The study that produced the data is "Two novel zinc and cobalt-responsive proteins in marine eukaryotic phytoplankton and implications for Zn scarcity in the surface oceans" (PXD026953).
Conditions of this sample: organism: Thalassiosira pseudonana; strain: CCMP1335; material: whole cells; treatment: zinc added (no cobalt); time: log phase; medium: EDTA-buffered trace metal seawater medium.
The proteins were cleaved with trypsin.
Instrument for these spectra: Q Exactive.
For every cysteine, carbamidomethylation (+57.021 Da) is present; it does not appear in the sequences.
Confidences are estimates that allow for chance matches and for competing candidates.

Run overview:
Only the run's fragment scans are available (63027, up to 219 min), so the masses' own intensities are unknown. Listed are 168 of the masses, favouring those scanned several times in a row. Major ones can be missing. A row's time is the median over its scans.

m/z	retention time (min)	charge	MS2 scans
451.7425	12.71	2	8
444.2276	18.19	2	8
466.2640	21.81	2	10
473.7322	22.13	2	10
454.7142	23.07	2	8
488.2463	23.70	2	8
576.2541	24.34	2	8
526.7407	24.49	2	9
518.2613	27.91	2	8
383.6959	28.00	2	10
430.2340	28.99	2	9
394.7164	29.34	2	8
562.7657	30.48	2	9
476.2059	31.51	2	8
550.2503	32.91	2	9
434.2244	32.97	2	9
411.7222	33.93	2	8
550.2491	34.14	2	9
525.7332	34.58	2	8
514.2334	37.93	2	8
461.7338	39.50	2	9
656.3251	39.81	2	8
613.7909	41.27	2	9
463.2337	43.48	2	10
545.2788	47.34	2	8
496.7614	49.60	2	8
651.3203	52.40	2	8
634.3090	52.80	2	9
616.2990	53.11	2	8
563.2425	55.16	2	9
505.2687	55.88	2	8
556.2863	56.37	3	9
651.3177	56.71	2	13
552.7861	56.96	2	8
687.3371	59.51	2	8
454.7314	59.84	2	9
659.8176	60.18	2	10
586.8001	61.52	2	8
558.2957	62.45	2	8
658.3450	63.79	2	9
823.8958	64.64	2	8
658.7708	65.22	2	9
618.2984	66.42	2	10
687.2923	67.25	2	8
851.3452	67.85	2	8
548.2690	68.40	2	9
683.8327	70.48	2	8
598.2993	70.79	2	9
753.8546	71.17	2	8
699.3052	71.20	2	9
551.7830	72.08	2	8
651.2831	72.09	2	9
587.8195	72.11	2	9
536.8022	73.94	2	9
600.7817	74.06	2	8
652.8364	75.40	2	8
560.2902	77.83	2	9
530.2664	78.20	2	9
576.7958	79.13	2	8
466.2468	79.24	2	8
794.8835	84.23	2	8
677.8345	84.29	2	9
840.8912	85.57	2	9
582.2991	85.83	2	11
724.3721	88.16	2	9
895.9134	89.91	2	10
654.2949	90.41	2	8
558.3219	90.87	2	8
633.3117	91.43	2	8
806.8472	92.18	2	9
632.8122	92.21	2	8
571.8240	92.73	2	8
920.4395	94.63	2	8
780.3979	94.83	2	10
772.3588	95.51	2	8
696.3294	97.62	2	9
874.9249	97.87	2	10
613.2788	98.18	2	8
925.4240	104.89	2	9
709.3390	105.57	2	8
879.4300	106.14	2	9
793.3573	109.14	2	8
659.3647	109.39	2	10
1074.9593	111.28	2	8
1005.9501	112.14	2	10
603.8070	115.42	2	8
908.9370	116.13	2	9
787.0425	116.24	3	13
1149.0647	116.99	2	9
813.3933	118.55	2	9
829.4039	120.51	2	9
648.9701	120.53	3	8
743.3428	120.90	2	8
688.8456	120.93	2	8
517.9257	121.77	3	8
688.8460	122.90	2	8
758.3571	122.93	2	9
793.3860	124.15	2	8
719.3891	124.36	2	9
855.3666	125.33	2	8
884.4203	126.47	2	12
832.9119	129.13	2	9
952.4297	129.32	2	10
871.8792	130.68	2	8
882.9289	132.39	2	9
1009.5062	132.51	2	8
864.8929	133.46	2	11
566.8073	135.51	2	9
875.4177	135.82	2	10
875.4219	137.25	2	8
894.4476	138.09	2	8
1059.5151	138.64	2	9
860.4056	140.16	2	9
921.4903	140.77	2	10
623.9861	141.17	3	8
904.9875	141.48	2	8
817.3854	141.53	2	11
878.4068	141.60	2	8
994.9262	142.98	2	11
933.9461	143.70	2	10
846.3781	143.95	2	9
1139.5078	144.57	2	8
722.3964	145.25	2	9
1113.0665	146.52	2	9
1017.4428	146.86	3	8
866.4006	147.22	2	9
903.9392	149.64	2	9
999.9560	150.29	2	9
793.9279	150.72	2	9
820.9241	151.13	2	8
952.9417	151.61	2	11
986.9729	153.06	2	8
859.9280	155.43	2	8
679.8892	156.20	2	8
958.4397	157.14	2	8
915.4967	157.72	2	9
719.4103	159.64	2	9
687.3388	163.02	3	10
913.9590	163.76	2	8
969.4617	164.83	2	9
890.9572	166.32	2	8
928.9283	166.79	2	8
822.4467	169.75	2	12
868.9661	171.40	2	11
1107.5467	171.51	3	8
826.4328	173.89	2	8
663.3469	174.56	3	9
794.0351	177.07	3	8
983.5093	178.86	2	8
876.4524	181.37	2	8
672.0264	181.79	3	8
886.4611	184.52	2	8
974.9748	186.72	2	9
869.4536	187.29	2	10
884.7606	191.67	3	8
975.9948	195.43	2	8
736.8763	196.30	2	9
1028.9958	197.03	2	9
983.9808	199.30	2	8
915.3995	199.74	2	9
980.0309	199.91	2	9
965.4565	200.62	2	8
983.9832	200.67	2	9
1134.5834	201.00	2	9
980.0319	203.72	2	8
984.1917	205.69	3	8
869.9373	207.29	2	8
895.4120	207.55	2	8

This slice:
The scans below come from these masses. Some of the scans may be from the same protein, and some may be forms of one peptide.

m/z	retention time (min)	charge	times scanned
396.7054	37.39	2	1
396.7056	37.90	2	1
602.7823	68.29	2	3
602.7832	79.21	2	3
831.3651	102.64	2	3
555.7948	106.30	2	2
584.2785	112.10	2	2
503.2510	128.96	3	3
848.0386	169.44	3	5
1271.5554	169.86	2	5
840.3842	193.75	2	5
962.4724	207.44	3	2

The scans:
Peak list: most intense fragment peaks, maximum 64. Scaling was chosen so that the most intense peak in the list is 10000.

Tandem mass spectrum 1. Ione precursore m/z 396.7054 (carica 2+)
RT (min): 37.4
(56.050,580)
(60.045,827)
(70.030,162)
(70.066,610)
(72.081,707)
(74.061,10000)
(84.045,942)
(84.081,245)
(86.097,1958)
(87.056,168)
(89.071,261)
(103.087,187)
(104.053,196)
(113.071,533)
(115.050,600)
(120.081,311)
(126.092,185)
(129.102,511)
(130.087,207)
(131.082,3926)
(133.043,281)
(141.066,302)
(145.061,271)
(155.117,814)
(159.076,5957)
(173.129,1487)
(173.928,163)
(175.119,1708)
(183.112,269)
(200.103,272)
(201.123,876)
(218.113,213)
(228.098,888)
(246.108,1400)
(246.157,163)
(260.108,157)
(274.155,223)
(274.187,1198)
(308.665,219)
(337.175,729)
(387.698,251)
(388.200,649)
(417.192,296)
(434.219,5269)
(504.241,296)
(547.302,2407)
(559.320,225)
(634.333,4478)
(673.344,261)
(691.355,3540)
Top hit: TGSLCVR [high]
Peak annotations:
| m/z | ion |
|---|---|
| 60.045 | imm S |
| 72.081 | imm V |
| 74.061 | a1 |
| 86.097 | imm L/I |
| 131.082 | a2 |
| 133.043 | imm C(cam) |
| 141.066 | b2-H2O |
| 145.061 | internal GS |
| 159.076 | b2 |
| 173.129 | internal SL-CO |
| 175.119 | y1 |
| 183.112 | internal SL-H2O |
| 201.123 | internal SL |
| 218.113 | a3 |
| 228.098 | b3-H2O |
| 246.108 | b3 |
| 260.108 | internal CV |
| 274.155 | y4^2 |
| 274.187 | y2 |
| 308.665 | y5-H2O^2 |
| 337.175 | y6-H2O^2 |
| 387.698 | prec-H2O^2 |
| 417.192 | y3-NH3 |
| 434.219 | y3 |
| 547.302 | y4 |
| 634.333 | y5 |
| 673.344 | y6-H2O |
| 691.355 | y6 |

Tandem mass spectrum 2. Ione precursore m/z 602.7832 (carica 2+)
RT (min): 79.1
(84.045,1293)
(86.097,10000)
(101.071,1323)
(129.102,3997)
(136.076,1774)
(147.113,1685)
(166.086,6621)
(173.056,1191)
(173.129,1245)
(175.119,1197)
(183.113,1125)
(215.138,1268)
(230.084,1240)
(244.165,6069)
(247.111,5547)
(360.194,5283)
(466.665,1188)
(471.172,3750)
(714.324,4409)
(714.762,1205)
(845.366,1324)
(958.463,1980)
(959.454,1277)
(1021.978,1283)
Top hit: VM(ox)LMPEEDPK [high]
Peak annotations:
| m/z | ion |
|---|---|
| 84.045 | imm E-H2O |
| 86.097 | imm L/I |
| 129.102 | y1-H2O |
| 147.113 | y1 |
| 183.113 | b2-CH4SO |
| 244.165 | y2 |
| 247.111 | b2 |
| 360.194 | b3 |
| 471.172 | internal PEED |
| 714.324 | y6 |
| 845.366 | y7 |
| 958.463 | y8 |

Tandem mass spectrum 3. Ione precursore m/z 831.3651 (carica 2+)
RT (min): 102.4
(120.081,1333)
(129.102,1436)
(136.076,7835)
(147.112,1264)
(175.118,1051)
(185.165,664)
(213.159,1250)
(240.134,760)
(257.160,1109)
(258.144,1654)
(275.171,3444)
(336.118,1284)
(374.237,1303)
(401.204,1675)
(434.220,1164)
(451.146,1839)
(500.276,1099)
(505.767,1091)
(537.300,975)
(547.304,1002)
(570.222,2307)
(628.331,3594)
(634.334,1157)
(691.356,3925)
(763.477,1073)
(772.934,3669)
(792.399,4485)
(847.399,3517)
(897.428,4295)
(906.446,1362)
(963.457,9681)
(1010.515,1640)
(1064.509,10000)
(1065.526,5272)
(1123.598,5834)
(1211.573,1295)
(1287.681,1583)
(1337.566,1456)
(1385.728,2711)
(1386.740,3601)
Against scan 1, the neutral mass is about 869.32 Da heavier. The peaks in common include scan 1's y1, y3, y4, y5 and y6.
Top hit: YGDDFTGNTGSLCVR [high]
Peak annotations:
| m/z | ion |
|---|---|
| 120.081 | imm F |
| 136.076 | imm Y |
| 175.118 | y1 |
| 240.134 | internal GSL-H2O |
| 257.160 | y2-NH3 |
| 258.144 | internal GSL |
| 336.118 | b3 |
| 434.220 | y3 |
| 451.146 | b4 |
| 547.304 | y4 |
| 634.334 | y5 |
| 691.356 | y6 |
| 792.399 | y7 |
| 906.446 | y8 |
| 963.457 | y9 |
| 1064.509 | y10 |
| 1211.573 | y11 |

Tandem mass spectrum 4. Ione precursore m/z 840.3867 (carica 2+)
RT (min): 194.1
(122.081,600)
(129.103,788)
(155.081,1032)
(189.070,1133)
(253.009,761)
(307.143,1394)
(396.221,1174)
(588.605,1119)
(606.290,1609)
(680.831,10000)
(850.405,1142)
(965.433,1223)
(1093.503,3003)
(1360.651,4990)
Top hit: GMMPGIQDMLAEVCK [high]
Peak annotations:
| m/z | ion |
|---|---|
| 129.103 | y1-H2O |
| 155.081 | internal PG |
| 189.070 | b2 |
| 307.143 | y2 |
| 396.221 | internal PGIQ |
| 606.290 | y5 |
| 680.831 | y12^2 |
| 850.405 | y7 |
| 965.433 | y8 |
| 1093.503 | y9 |
| 1360.651 | y12 |

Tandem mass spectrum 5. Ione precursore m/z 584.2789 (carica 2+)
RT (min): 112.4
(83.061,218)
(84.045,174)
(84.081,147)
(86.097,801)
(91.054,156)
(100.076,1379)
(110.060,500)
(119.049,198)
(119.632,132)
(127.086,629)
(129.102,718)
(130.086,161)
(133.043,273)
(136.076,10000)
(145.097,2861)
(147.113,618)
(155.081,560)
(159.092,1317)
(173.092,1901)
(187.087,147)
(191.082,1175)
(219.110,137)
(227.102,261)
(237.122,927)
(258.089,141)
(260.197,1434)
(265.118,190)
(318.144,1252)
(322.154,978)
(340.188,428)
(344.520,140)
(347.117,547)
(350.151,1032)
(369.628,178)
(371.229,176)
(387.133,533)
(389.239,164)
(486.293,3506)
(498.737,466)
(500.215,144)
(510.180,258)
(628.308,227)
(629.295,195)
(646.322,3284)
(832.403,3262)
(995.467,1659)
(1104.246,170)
Top hit: ATYWCPELK [high]
Peak annotations:
| m/z | ion |
|---|---|
| 84.045 | imm E-H2O |
| 84.081 | imm K-NH3 |
| 86.097 | imm L/I |
| 129.102 | y1-H2O |
| 130.086 | y1-NH3 |
| 133.043 | imm C(cam) |
| 136.076 | imm Y |
| 145.097 | a2 |
| 147.113 | y1 |
| 155.081 | b2-H2O |
| 159.092 | imm W |
| 173.092 | b2 |
| 227.102 | internal PE |
| 237.122 | internal TY-CO |
| 258.089 | internal CP |
| 260.197 | y2 |
| 265.118 | internal TY |
| 318.144 | b3-H2O |
| 322.154 | internal YW-CO |
| 340.188 | internal PEL |
| 347.117 | internal WC |
| 350.151 | internal YW |
| 371.229 | y3-H2O |
| 387.133 | internal CPE |
| 389.239 | y3 |
| 486.293 | y4 |
| 500.215 | internal CPEL |
| 510.180 | internal YWC |
| 628.308 | y5-H2O |
| 629.295 | y5-NH3 |
| 646.322 | y5 |
| 832.403 | y6 |
| 995.467 | y7 |

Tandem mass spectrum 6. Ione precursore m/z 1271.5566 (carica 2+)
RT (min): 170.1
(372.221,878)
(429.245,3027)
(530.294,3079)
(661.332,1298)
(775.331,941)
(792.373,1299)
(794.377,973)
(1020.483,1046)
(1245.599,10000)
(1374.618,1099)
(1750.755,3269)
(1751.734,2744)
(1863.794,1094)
Top hit: GICSNFLCDTEPGAEVMMTGPAGK [fairly high]
Peak annotations:
| m/z | ion |
|---|---|
| 372.221 | y4 |
| 429.245 | y5 |
| 530.294 | y6 |
| 661.332 | y7 |
| 775.331 | b7-NH3 |
| 792.373 | b7 |
| 1020.483 | y10 |
| 1245.599 | y13 |
| 1374.618 | y14 |
| 1750.755 | b16 |
| 1863.794 | y18 |

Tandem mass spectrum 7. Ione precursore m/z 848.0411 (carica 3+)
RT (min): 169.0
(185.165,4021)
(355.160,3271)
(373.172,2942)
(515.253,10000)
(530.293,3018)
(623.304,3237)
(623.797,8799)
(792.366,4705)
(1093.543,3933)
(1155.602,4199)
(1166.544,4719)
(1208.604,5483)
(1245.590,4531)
The same neutral mass as scan 6, in a different charge state. The peaks in common include that scan's b7, y6 and y13.
Top hit: GICSNFLCDTEPGAEVMMTGPAGK [low]
Peak annotations:
| m/z | ion |
|---|---|
| 355.160 | internal EPGA |
| 530.293 | y6 |
| 623.304 | y13^2 |
| 792.366 | b7 |
| 1245.590 | y13 |

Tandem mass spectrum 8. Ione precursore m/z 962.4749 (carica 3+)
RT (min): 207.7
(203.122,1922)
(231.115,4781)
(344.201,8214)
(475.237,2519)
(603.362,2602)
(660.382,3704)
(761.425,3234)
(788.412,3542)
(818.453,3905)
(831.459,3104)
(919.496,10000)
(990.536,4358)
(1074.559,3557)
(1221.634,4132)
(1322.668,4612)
Top hit: VMLMPEEDPKTDYIMVATGTGIAPFR at M+3 [fairly high]
Peak annotations:
| m/z | ion |
|---|---|
| 203.122 | a2 |
| 231.115 | b2 |
| 344.201 | b3 |
| 475.237 | b4 |
| 603.362 | y5 |
| 660.382 | y6 |
| 761.425 | y7 |
| 818.453 | y8 |
| 919.496 | y9 |
| 990.536 | y10 |

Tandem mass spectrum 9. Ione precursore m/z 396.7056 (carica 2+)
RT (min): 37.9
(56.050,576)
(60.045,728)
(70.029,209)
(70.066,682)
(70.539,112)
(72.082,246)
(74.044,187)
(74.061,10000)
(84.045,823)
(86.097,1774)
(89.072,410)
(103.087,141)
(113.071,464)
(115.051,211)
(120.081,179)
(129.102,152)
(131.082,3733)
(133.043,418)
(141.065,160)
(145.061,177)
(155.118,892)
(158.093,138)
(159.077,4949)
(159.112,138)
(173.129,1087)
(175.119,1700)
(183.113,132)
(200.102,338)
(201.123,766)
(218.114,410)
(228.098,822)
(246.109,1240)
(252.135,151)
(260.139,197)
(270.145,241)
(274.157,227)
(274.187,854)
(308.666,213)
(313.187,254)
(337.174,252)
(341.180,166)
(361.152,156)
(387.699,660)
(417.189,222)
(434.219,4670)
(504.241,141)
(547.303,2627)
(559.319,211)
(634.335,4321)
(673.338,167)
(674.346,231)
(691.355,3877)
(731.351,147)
The same precursor as scan 1. The peaks in common include scan 1's b3, y1, y2, y3, y4, y4^2, y5 and y6.
Top hit: TGSLCVR [high]
Peak annotations:
| m/z | ion |
|---|---|
| 60.045 | imm S |
| 72.082 | imm V |
| 74.061 | a1 |
| 86.097 | imm L/I |
| 131.082 | a2 |
| 133.043 | imm C(cam) |
| 141.065 | b2-H2O |
| 145.061 | internal GS |
| 158.093 | y1-NH3 |
| 159.077 | b2 |
| 173.129 | internal SL-CO |
| 175.119 | y1 |
| 183.113 | internal SL-H2O |
| 201.123 | internal SL |
| 218.114 | a3 |
| 228.098 | b3-H2O |
| 246.109 | b3 |
| 274.157 | y4^2 |
| 274.187 | y2 |
| 308.666 | y5-H2O^2 |
| 337.174 | y6-H2O^2 |
| 341.180 | b4-H2O |
| 361.152 | internal SLC |
| 387.699 | prec-H2O^2 |
| 417.189 | y3-NH3 |
| 434.219 | y3 |
| 547.303 | y4 |
| 634.335 | y5 |
| 691.355 | y6 |

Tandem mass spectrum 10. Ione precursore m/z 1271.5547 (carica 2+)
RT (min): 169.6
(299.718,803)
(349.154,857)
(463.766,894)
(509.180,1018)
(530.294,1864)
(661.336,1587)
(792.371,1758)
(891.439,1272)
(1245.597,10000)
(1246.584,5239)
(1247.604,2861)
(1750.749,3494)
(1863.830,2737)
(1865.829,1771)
Same precursor as scan 6. Recurring here: scan 6's b7, b16, y6, y7, y13 and y18.
Top hit: GICSNFLCDTEPGAEVMMTGPAGK [fairly high]
Peak annotations:
| m/z | ion |
|---|---|
| 509.180 | internal CSNF |
| 530.294 | y6 |
| 661.336 | y7 |
| 792.371 | b7 |
| 891.439 | y9 |
| 1245.597 | y13 |
| 1750.749 | b16 |
| 1863.830 | y18 |

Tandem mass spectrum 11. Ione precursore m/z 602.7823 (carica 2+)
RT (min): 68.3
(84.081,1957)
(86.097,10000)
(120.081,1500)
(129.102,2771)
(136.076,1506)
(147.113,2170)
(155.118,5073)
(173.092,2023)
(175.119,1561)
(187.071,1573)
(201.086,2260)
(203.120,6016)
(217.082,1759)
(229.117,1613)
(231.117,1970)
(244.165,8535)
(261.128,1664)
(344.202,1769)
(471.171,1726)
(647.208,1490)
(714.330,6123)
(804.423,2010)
Same precursor as scan 2, but 11 min earlier. A modification may sit on another residue here, which would move the fragments between the two sites. Shared peaks include that scan's y1, y2 and y6.
Top hit: VMLM(ox)PEEDPK [high]
Peak annotations:
| m/z | ion |
|---|---|
| 84.081 | imm K-NH3 |
| 86.097 | imm L/I |
| 129.102 | y1-H2O |
| 147.113 | y1 |
| 203.120 | a2 |
| 231.117 | b2 |
| 244.165 | y2 |
| 261.128 | internal LM(ox) |
| 344.202 | b3 |
| 471.171 | internal PEED |
| 714.330 | y6 |

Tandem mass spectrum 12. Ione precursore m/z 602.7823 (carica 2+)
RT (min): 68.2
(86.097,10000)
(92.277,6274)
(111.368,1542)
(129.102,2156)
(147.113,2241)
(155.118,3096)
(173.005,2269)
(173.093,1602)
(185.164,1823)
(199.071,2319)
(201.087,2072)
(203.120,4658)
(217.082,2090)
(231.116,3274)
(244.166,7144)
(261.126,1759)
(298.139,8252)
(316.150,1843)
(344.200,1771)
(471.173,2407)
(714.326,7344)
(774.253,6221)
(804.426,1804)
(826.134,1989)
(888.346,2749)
The same precursor as scan 11 and at about the same time. Recurring here: that scan's b2, b3, y1, y2 and y6.
Top hit: VMLM(ox)PEEDPK [high]
Peak annotations:
| m/z | ion |
|---|---|
| 86.097 | imm L/I |
| 129.102 | y1-H2O |
| 147.113 | y1 |
| 203.120 | a2 |
| 231.116 | b2 |
| 244.166 | y2 |
| 261.126 | internal LM(ox) |
| 344.200 | b3 |
| 471.173 | internal PEED |
| 714.326 | y6 |

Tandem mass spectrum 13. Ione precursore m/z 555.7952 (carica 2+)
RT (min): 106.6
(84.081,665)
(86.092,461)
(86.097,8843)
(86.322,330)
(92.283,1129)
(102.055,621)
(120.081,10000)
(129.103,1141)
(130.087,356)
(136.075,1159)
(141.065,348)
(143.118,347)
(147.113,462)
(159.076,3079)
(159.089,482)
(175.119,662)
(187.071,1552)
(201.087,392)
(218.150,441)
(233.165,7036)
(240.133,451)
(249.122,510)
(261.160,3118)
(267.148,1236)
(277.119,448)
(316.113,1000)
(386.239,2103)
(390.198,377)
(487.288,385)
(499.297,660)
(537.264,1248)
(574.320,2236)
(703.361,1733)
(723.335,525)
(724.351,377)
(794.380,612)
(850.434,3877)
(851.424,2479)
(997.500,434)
Top hit: LFFESTPAAK [high]
Peak annotations:
| m/z | ion |
|---|---|
| 84.081 | imm K-NH3 |
| 86.097 | imm L/I |
| 102.055 | imm E |
| 120.081 | imm F |
| 129.103 | y1-H2O |
| 130.087 | y1-NH3 |
| 147.113 | y1 |
| 218.150 | y2 |
| 233.165 | a2 |
| 240.133 | internal PAA |
| 249.122 | internal FE-CO |
| 261.160 | b2 |
| 277.119 | internal FE |
| 386.239 | y4 |
| 487.288 | y5 |
| 574.320 | y6 |
| 703.361 | y7 |
| 850.434 | y8 |
| 997.500 | y9 |

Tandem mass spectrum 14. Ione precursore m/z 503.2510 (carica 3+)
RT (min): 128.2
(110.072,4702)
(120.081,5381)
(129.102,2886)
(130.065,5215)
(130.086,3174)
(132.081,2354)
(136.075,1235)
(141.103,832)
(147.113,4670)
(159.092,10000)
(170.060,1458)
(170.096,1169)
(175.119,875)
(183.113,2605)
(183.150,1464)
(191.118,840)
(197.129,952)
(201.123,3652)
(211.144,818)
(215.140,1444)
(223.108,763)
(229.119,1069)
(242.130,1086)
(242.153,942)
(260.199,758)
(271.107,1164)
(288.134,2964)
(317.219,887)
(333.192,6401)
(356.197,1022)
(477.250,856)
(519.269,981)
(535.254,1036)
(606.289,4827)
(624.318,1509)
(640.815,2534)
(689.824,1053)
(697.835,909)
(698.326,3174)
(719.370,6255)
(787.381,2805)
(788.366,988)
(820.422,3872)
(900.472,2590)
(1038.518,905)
Top hit: LDNGAHIYFCGLK [high]
Peak annotations:
| m/z | ion |
|---|---|
| 110.072 | imm H |
| 120.081 | imm F |
| 129.102 | y1-H2O |
| 130.086 | y1-NH3 |
| 136.075 | imm Y |
| 147.113 | y1 |
| 201.123 | a2 |
| 229.119 | b2 |
| 260.199 | y2 |
| 317.219 | y3 |
| 477.250 | y4 |
| 519.269 | y8^2 |
| 624.318 | y5 |
| 697.835 | y12^2 |
| 787.381 | y6 |
| 900.472 | y7 |

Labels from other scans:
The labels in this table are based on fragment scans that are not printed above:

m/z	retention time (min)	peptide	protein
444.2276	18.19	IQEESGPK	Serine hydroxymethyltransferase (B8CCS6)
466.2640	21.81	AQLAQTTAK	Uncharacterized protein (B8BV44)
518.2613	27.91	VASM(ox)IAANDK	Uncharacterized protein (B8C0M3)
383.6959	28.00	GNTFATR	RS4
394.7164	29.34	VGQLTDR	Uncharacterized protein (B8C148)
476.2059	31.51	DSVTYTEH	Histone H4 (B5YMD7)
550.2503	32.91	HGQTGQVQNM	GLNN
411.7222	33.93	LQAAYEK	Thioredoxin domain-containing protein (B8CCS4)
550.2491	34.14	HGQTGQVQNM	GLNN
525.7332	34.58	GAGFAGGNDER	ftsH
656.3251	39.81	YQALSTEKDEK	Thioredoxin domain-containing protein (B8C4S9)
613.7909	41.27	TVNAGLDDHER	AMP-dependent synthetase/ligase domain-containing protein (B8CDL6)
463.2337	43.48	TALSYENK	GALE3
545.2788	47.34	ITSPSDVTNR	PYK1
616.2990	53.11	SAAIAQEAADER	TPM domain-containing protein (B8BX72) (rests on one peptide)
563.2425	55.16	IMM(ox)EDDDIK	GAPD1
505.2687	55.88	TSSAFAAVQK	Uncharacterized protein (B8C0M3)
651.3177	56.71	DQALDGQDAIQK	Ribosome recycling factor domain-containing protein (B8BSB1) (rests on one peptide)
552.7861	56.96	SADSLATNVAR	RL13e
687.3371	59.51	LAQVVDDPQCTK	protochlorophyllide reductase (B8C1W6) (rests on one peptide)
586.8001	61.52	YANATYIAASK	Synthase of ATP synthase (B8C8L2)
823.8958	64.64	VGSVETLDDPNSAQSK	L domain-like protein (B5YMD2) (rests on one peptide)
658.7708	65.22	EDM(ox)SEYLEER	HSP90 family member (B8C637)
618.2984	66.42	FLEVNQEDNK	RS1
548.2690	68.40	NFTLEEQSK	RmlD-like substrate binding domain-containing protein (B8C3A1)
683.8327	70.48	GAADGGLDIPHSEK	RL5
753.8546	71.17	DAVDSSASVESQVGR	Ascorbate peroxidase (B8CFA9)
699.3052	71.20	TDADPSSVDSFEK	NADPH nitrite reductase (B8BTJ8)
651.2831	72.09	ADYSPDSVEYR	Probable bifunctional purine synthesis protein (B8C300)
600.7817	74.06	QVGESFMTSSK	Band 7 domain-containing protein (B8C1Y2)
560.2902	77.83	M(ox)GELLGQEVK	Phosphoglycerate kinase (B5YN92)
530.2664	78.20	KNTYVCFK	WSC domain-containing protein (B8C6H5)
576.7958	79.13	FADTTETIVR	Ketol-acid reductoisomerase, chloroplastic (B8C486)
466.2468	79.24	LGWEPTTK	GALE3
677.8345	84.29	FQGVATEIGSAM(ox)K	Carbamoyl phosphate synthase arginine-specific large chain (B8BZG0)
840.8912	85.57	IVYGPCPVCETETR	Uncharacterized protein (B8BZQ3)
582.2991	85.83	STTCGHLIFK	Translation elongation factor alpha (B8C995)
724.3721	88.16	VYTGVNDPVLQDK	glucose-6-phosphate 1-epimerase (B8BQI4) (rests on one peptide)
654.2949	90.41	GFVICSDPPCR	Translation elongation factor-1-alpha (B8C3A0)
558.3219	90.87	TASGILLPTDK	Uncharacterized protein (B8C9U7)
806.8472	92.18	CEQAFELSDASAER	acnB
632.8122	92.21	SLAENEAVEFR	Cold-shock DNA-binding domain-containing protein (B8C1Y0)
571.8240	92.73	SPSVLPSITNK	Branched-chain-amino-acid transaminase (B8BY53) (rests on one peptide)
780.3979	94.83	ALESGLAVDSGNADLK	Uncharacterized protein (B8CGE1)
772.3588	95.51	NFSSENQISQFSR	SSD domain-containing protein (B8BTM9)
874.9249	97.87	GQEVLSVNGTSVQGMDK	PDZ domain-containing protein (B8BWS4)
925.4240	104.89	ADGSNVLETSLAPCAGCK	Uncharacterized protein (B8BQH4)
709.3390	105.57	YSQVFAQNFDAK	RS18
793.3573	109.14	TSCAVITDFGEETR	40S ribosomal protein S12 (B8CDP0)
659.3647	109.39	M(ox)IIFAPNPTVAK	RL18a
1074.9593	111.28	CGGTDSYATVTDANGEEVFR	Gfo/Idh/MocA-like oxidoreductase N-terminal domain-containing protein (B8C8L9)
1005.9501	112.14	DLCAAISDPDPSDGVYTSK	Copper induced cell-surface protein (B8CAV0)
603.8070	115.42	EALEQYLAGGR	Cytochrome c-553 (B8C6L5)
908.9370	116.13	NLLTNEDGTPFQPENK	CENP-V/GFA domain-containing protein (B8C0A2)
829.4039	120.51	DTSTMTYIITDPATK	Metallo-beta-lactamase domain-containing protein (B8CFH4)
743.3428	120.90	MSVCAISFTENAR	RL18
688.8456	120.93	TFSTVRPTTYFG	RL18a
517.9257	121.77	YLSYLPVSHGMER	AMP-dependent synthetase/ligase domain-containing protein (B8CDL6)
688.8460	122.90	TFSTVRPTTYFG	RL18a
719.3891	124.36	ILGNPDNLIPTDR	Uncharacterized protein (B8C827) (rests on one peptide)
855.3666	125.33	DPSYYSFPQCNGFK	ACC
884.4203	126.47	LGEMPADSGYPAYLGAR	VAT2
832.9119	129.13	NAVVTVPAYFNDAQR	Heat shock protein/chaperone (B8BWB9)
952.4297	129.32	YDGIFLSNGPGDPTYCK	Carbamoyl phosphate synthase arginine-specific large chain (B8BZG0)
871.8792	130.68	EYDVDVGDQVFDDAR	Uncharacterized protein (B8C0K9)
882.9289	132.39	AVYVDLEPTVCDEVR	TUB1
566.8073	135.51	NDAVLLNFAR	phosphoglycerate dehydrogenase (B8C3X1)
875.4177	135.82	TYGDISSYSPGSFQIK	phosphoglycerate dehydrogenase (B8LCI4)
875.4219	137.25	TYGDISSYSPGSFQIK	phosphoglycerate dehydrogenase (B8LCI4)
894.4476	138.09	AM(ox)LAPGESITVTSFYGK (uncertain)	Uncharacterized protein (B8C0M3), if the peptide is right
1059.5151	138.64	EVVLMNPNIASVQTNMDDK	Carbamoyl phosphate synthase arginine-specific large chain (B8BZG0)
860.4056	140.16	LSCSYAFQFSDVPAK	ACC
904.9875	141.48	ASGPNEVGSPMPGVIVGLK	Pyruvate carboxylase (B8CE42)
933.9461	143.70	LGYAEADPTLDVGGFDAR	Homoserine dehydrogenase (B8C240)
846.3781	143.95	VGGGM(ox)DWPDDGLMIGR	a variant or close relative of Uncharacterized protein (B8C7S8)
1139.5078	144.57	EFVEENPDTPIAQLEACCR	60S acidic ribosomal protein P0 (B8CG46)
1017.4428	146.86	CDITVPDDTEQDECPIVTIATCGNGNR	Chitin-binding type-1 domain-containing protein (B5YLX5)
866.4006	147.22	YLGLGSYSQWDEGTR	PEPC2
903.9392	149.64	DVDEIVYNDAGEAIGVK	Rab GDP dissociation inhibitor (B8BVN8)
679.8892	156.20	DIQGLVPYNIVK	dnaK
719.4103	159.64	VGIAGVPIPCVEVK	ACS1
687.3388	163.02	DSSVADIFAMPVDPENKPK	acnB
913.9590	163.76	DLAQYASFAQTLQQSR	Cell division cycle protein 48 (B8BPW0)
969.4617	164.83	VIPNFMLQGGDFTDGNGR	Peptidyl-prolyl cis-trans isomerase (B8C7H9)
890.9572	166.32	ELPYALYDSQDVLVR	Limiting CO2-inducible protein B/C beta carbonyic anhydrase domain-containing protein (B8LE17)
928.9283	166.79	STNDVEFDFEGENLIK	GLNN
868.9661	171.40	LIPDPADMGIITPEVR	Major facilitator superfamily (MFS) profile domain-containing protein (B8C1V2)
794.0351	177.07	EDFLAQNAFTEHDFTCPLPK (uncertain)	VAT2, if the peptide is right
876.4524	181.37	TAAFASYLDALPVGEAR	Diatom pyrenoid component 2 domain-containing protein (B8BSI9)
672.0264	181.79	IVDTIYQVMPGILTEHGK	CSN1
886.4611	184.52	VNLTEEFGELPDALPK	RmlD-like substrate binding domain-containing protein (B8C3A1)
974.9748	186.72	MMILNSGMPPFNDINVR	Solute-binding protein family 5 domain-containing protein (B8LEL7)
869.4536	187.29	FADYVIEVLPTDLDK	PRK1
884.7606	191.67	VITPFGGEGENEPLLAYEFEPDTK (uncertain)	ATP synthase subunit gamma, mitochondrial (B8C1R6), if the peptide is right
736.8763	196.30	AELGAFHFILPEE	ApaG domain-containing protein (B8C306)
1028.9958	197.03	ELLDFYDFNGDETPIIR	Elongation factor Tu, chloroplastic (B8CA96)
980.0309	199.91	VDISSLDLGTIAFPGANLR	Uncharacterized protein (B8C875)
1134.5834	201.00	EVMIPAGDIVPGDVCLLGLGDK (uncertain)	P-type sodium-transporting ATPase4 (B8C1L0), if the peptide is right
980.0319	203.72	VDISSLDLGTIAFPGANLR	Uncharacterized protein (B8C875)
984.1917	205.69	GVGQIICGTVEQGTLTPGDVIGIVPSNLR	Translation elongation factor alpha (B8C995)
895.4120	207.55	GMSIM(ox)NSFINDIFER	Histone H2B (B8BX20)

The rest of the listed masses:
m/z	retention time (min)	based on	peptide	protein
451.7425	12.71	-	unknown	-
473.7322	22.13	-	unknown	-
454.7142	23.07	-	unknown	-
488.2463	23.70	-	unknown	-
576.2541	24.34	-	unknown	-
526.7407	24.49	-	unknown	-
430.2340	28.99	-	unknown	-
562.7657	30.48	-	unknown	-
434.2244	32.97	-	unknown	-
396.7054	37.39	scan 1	TGSLCVR	ferredoxin--NADP(+) reductase (B8CGL9)
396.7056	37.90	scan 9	TGSLCVR	ferredoxin--NADP(+) reductase (B8CGL9)
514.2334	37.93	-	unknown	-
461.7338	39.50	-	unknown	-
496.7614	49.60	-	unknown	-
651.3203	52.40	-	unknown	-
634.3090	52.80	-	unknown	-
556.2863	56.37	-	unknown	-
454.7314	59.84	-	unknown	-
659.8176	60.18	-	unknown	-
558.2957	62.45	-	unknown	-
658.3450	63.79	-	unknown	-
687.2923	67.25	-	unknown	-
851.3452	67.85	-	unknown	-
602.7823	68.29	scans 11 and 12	VMLM(ox)PEEDPK	ferredoxin--NADP(+) reductase (B8CGL9)
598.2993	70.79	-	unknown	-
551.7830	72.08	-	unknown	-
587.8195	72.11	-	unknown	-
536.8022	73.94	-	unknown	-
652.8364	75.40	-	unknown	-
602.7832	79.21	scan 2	VM(ox)LMPEEDPK	ferredoxin--NADP(+) reductase (B8CGL9)
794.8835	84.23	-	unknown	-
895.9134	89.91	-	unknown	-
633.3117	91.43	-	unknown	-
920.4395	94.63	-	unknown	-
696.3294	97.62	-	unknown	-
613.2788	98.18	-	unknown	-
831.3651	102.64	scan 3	YGDDFTGNTGSLCVR	a variant or close relative of ferredoxin--NADP(+) reductase (B8CGL9)
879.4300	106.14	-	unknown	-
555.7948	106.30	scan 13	LFFESTPAAK	a variant or close relative of ferredoxin--NADP(+) reductase (B8CGL9)
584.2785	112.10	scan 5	ATYWCPELK	ferredoxin--NADP(+) reductase (B8CGL9)
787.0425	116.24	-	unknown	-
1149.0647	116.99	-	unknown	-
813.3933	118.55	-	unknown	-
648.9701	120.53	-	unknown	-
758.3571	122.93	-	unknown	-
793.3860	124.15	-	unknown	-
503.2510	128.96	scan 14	LDNGAHIYFCGLK	ferredoxin--NADP(+) reductase (B8CGL9)
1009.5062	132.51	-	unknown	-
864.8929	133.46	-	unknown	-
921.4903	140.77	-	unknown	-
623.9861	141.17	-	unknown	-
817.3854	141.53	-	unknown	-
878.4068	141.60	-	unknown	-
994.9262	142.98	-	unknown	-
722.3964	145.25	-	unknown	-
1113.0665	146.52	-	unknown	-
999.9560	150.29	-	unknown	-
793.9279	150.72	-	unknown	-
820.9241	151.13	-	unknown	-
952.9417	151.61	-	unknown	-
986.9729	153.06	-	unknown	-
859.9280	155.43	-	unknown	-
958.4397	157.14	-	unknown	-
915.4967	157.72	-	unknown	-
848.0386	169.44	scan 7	GICSNFLCDTEPGAEVMMTGPAGK (uncertain)	ferredoxin--NADP(+) reductase (B8CGL9), if the peptide is right
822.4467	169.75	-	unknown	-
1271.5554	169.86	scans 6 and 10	GICSNFLCDTEPGAEVMMTGPAGK	ferredoxin--NADP(+) reductase (B8CGL9)
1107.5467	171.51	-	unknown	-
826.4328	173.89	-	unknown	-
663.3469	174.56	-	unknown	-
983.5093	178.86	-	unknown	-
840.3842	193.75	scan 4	GMMPGIQDMLAEVCK	ferredoxin--NADP(+) reductase (B8CGL9)
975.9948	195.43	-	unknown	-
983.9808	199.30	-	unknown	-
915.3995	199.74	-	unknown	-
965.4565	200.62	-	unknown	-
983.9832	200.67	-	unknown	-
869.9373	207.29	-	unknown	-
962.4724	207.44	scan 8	VMLMPEEDPKTDYIMVATGTGIAPFR at M+3	ferredoxin--NADP(+) reductase (B8CGL9)

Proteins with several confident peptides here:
- Scans 1, 2, 3, 4, 5, 6, 8, 9, 10, 11, 12, 13 and 14: 9 peptides of ferredoxin--NADP(+) reductase (THAPSDRAFT_25892, B8CGL9, Thalassiosira pseudonana) or of its close relatives. Scan 7 may belong here too.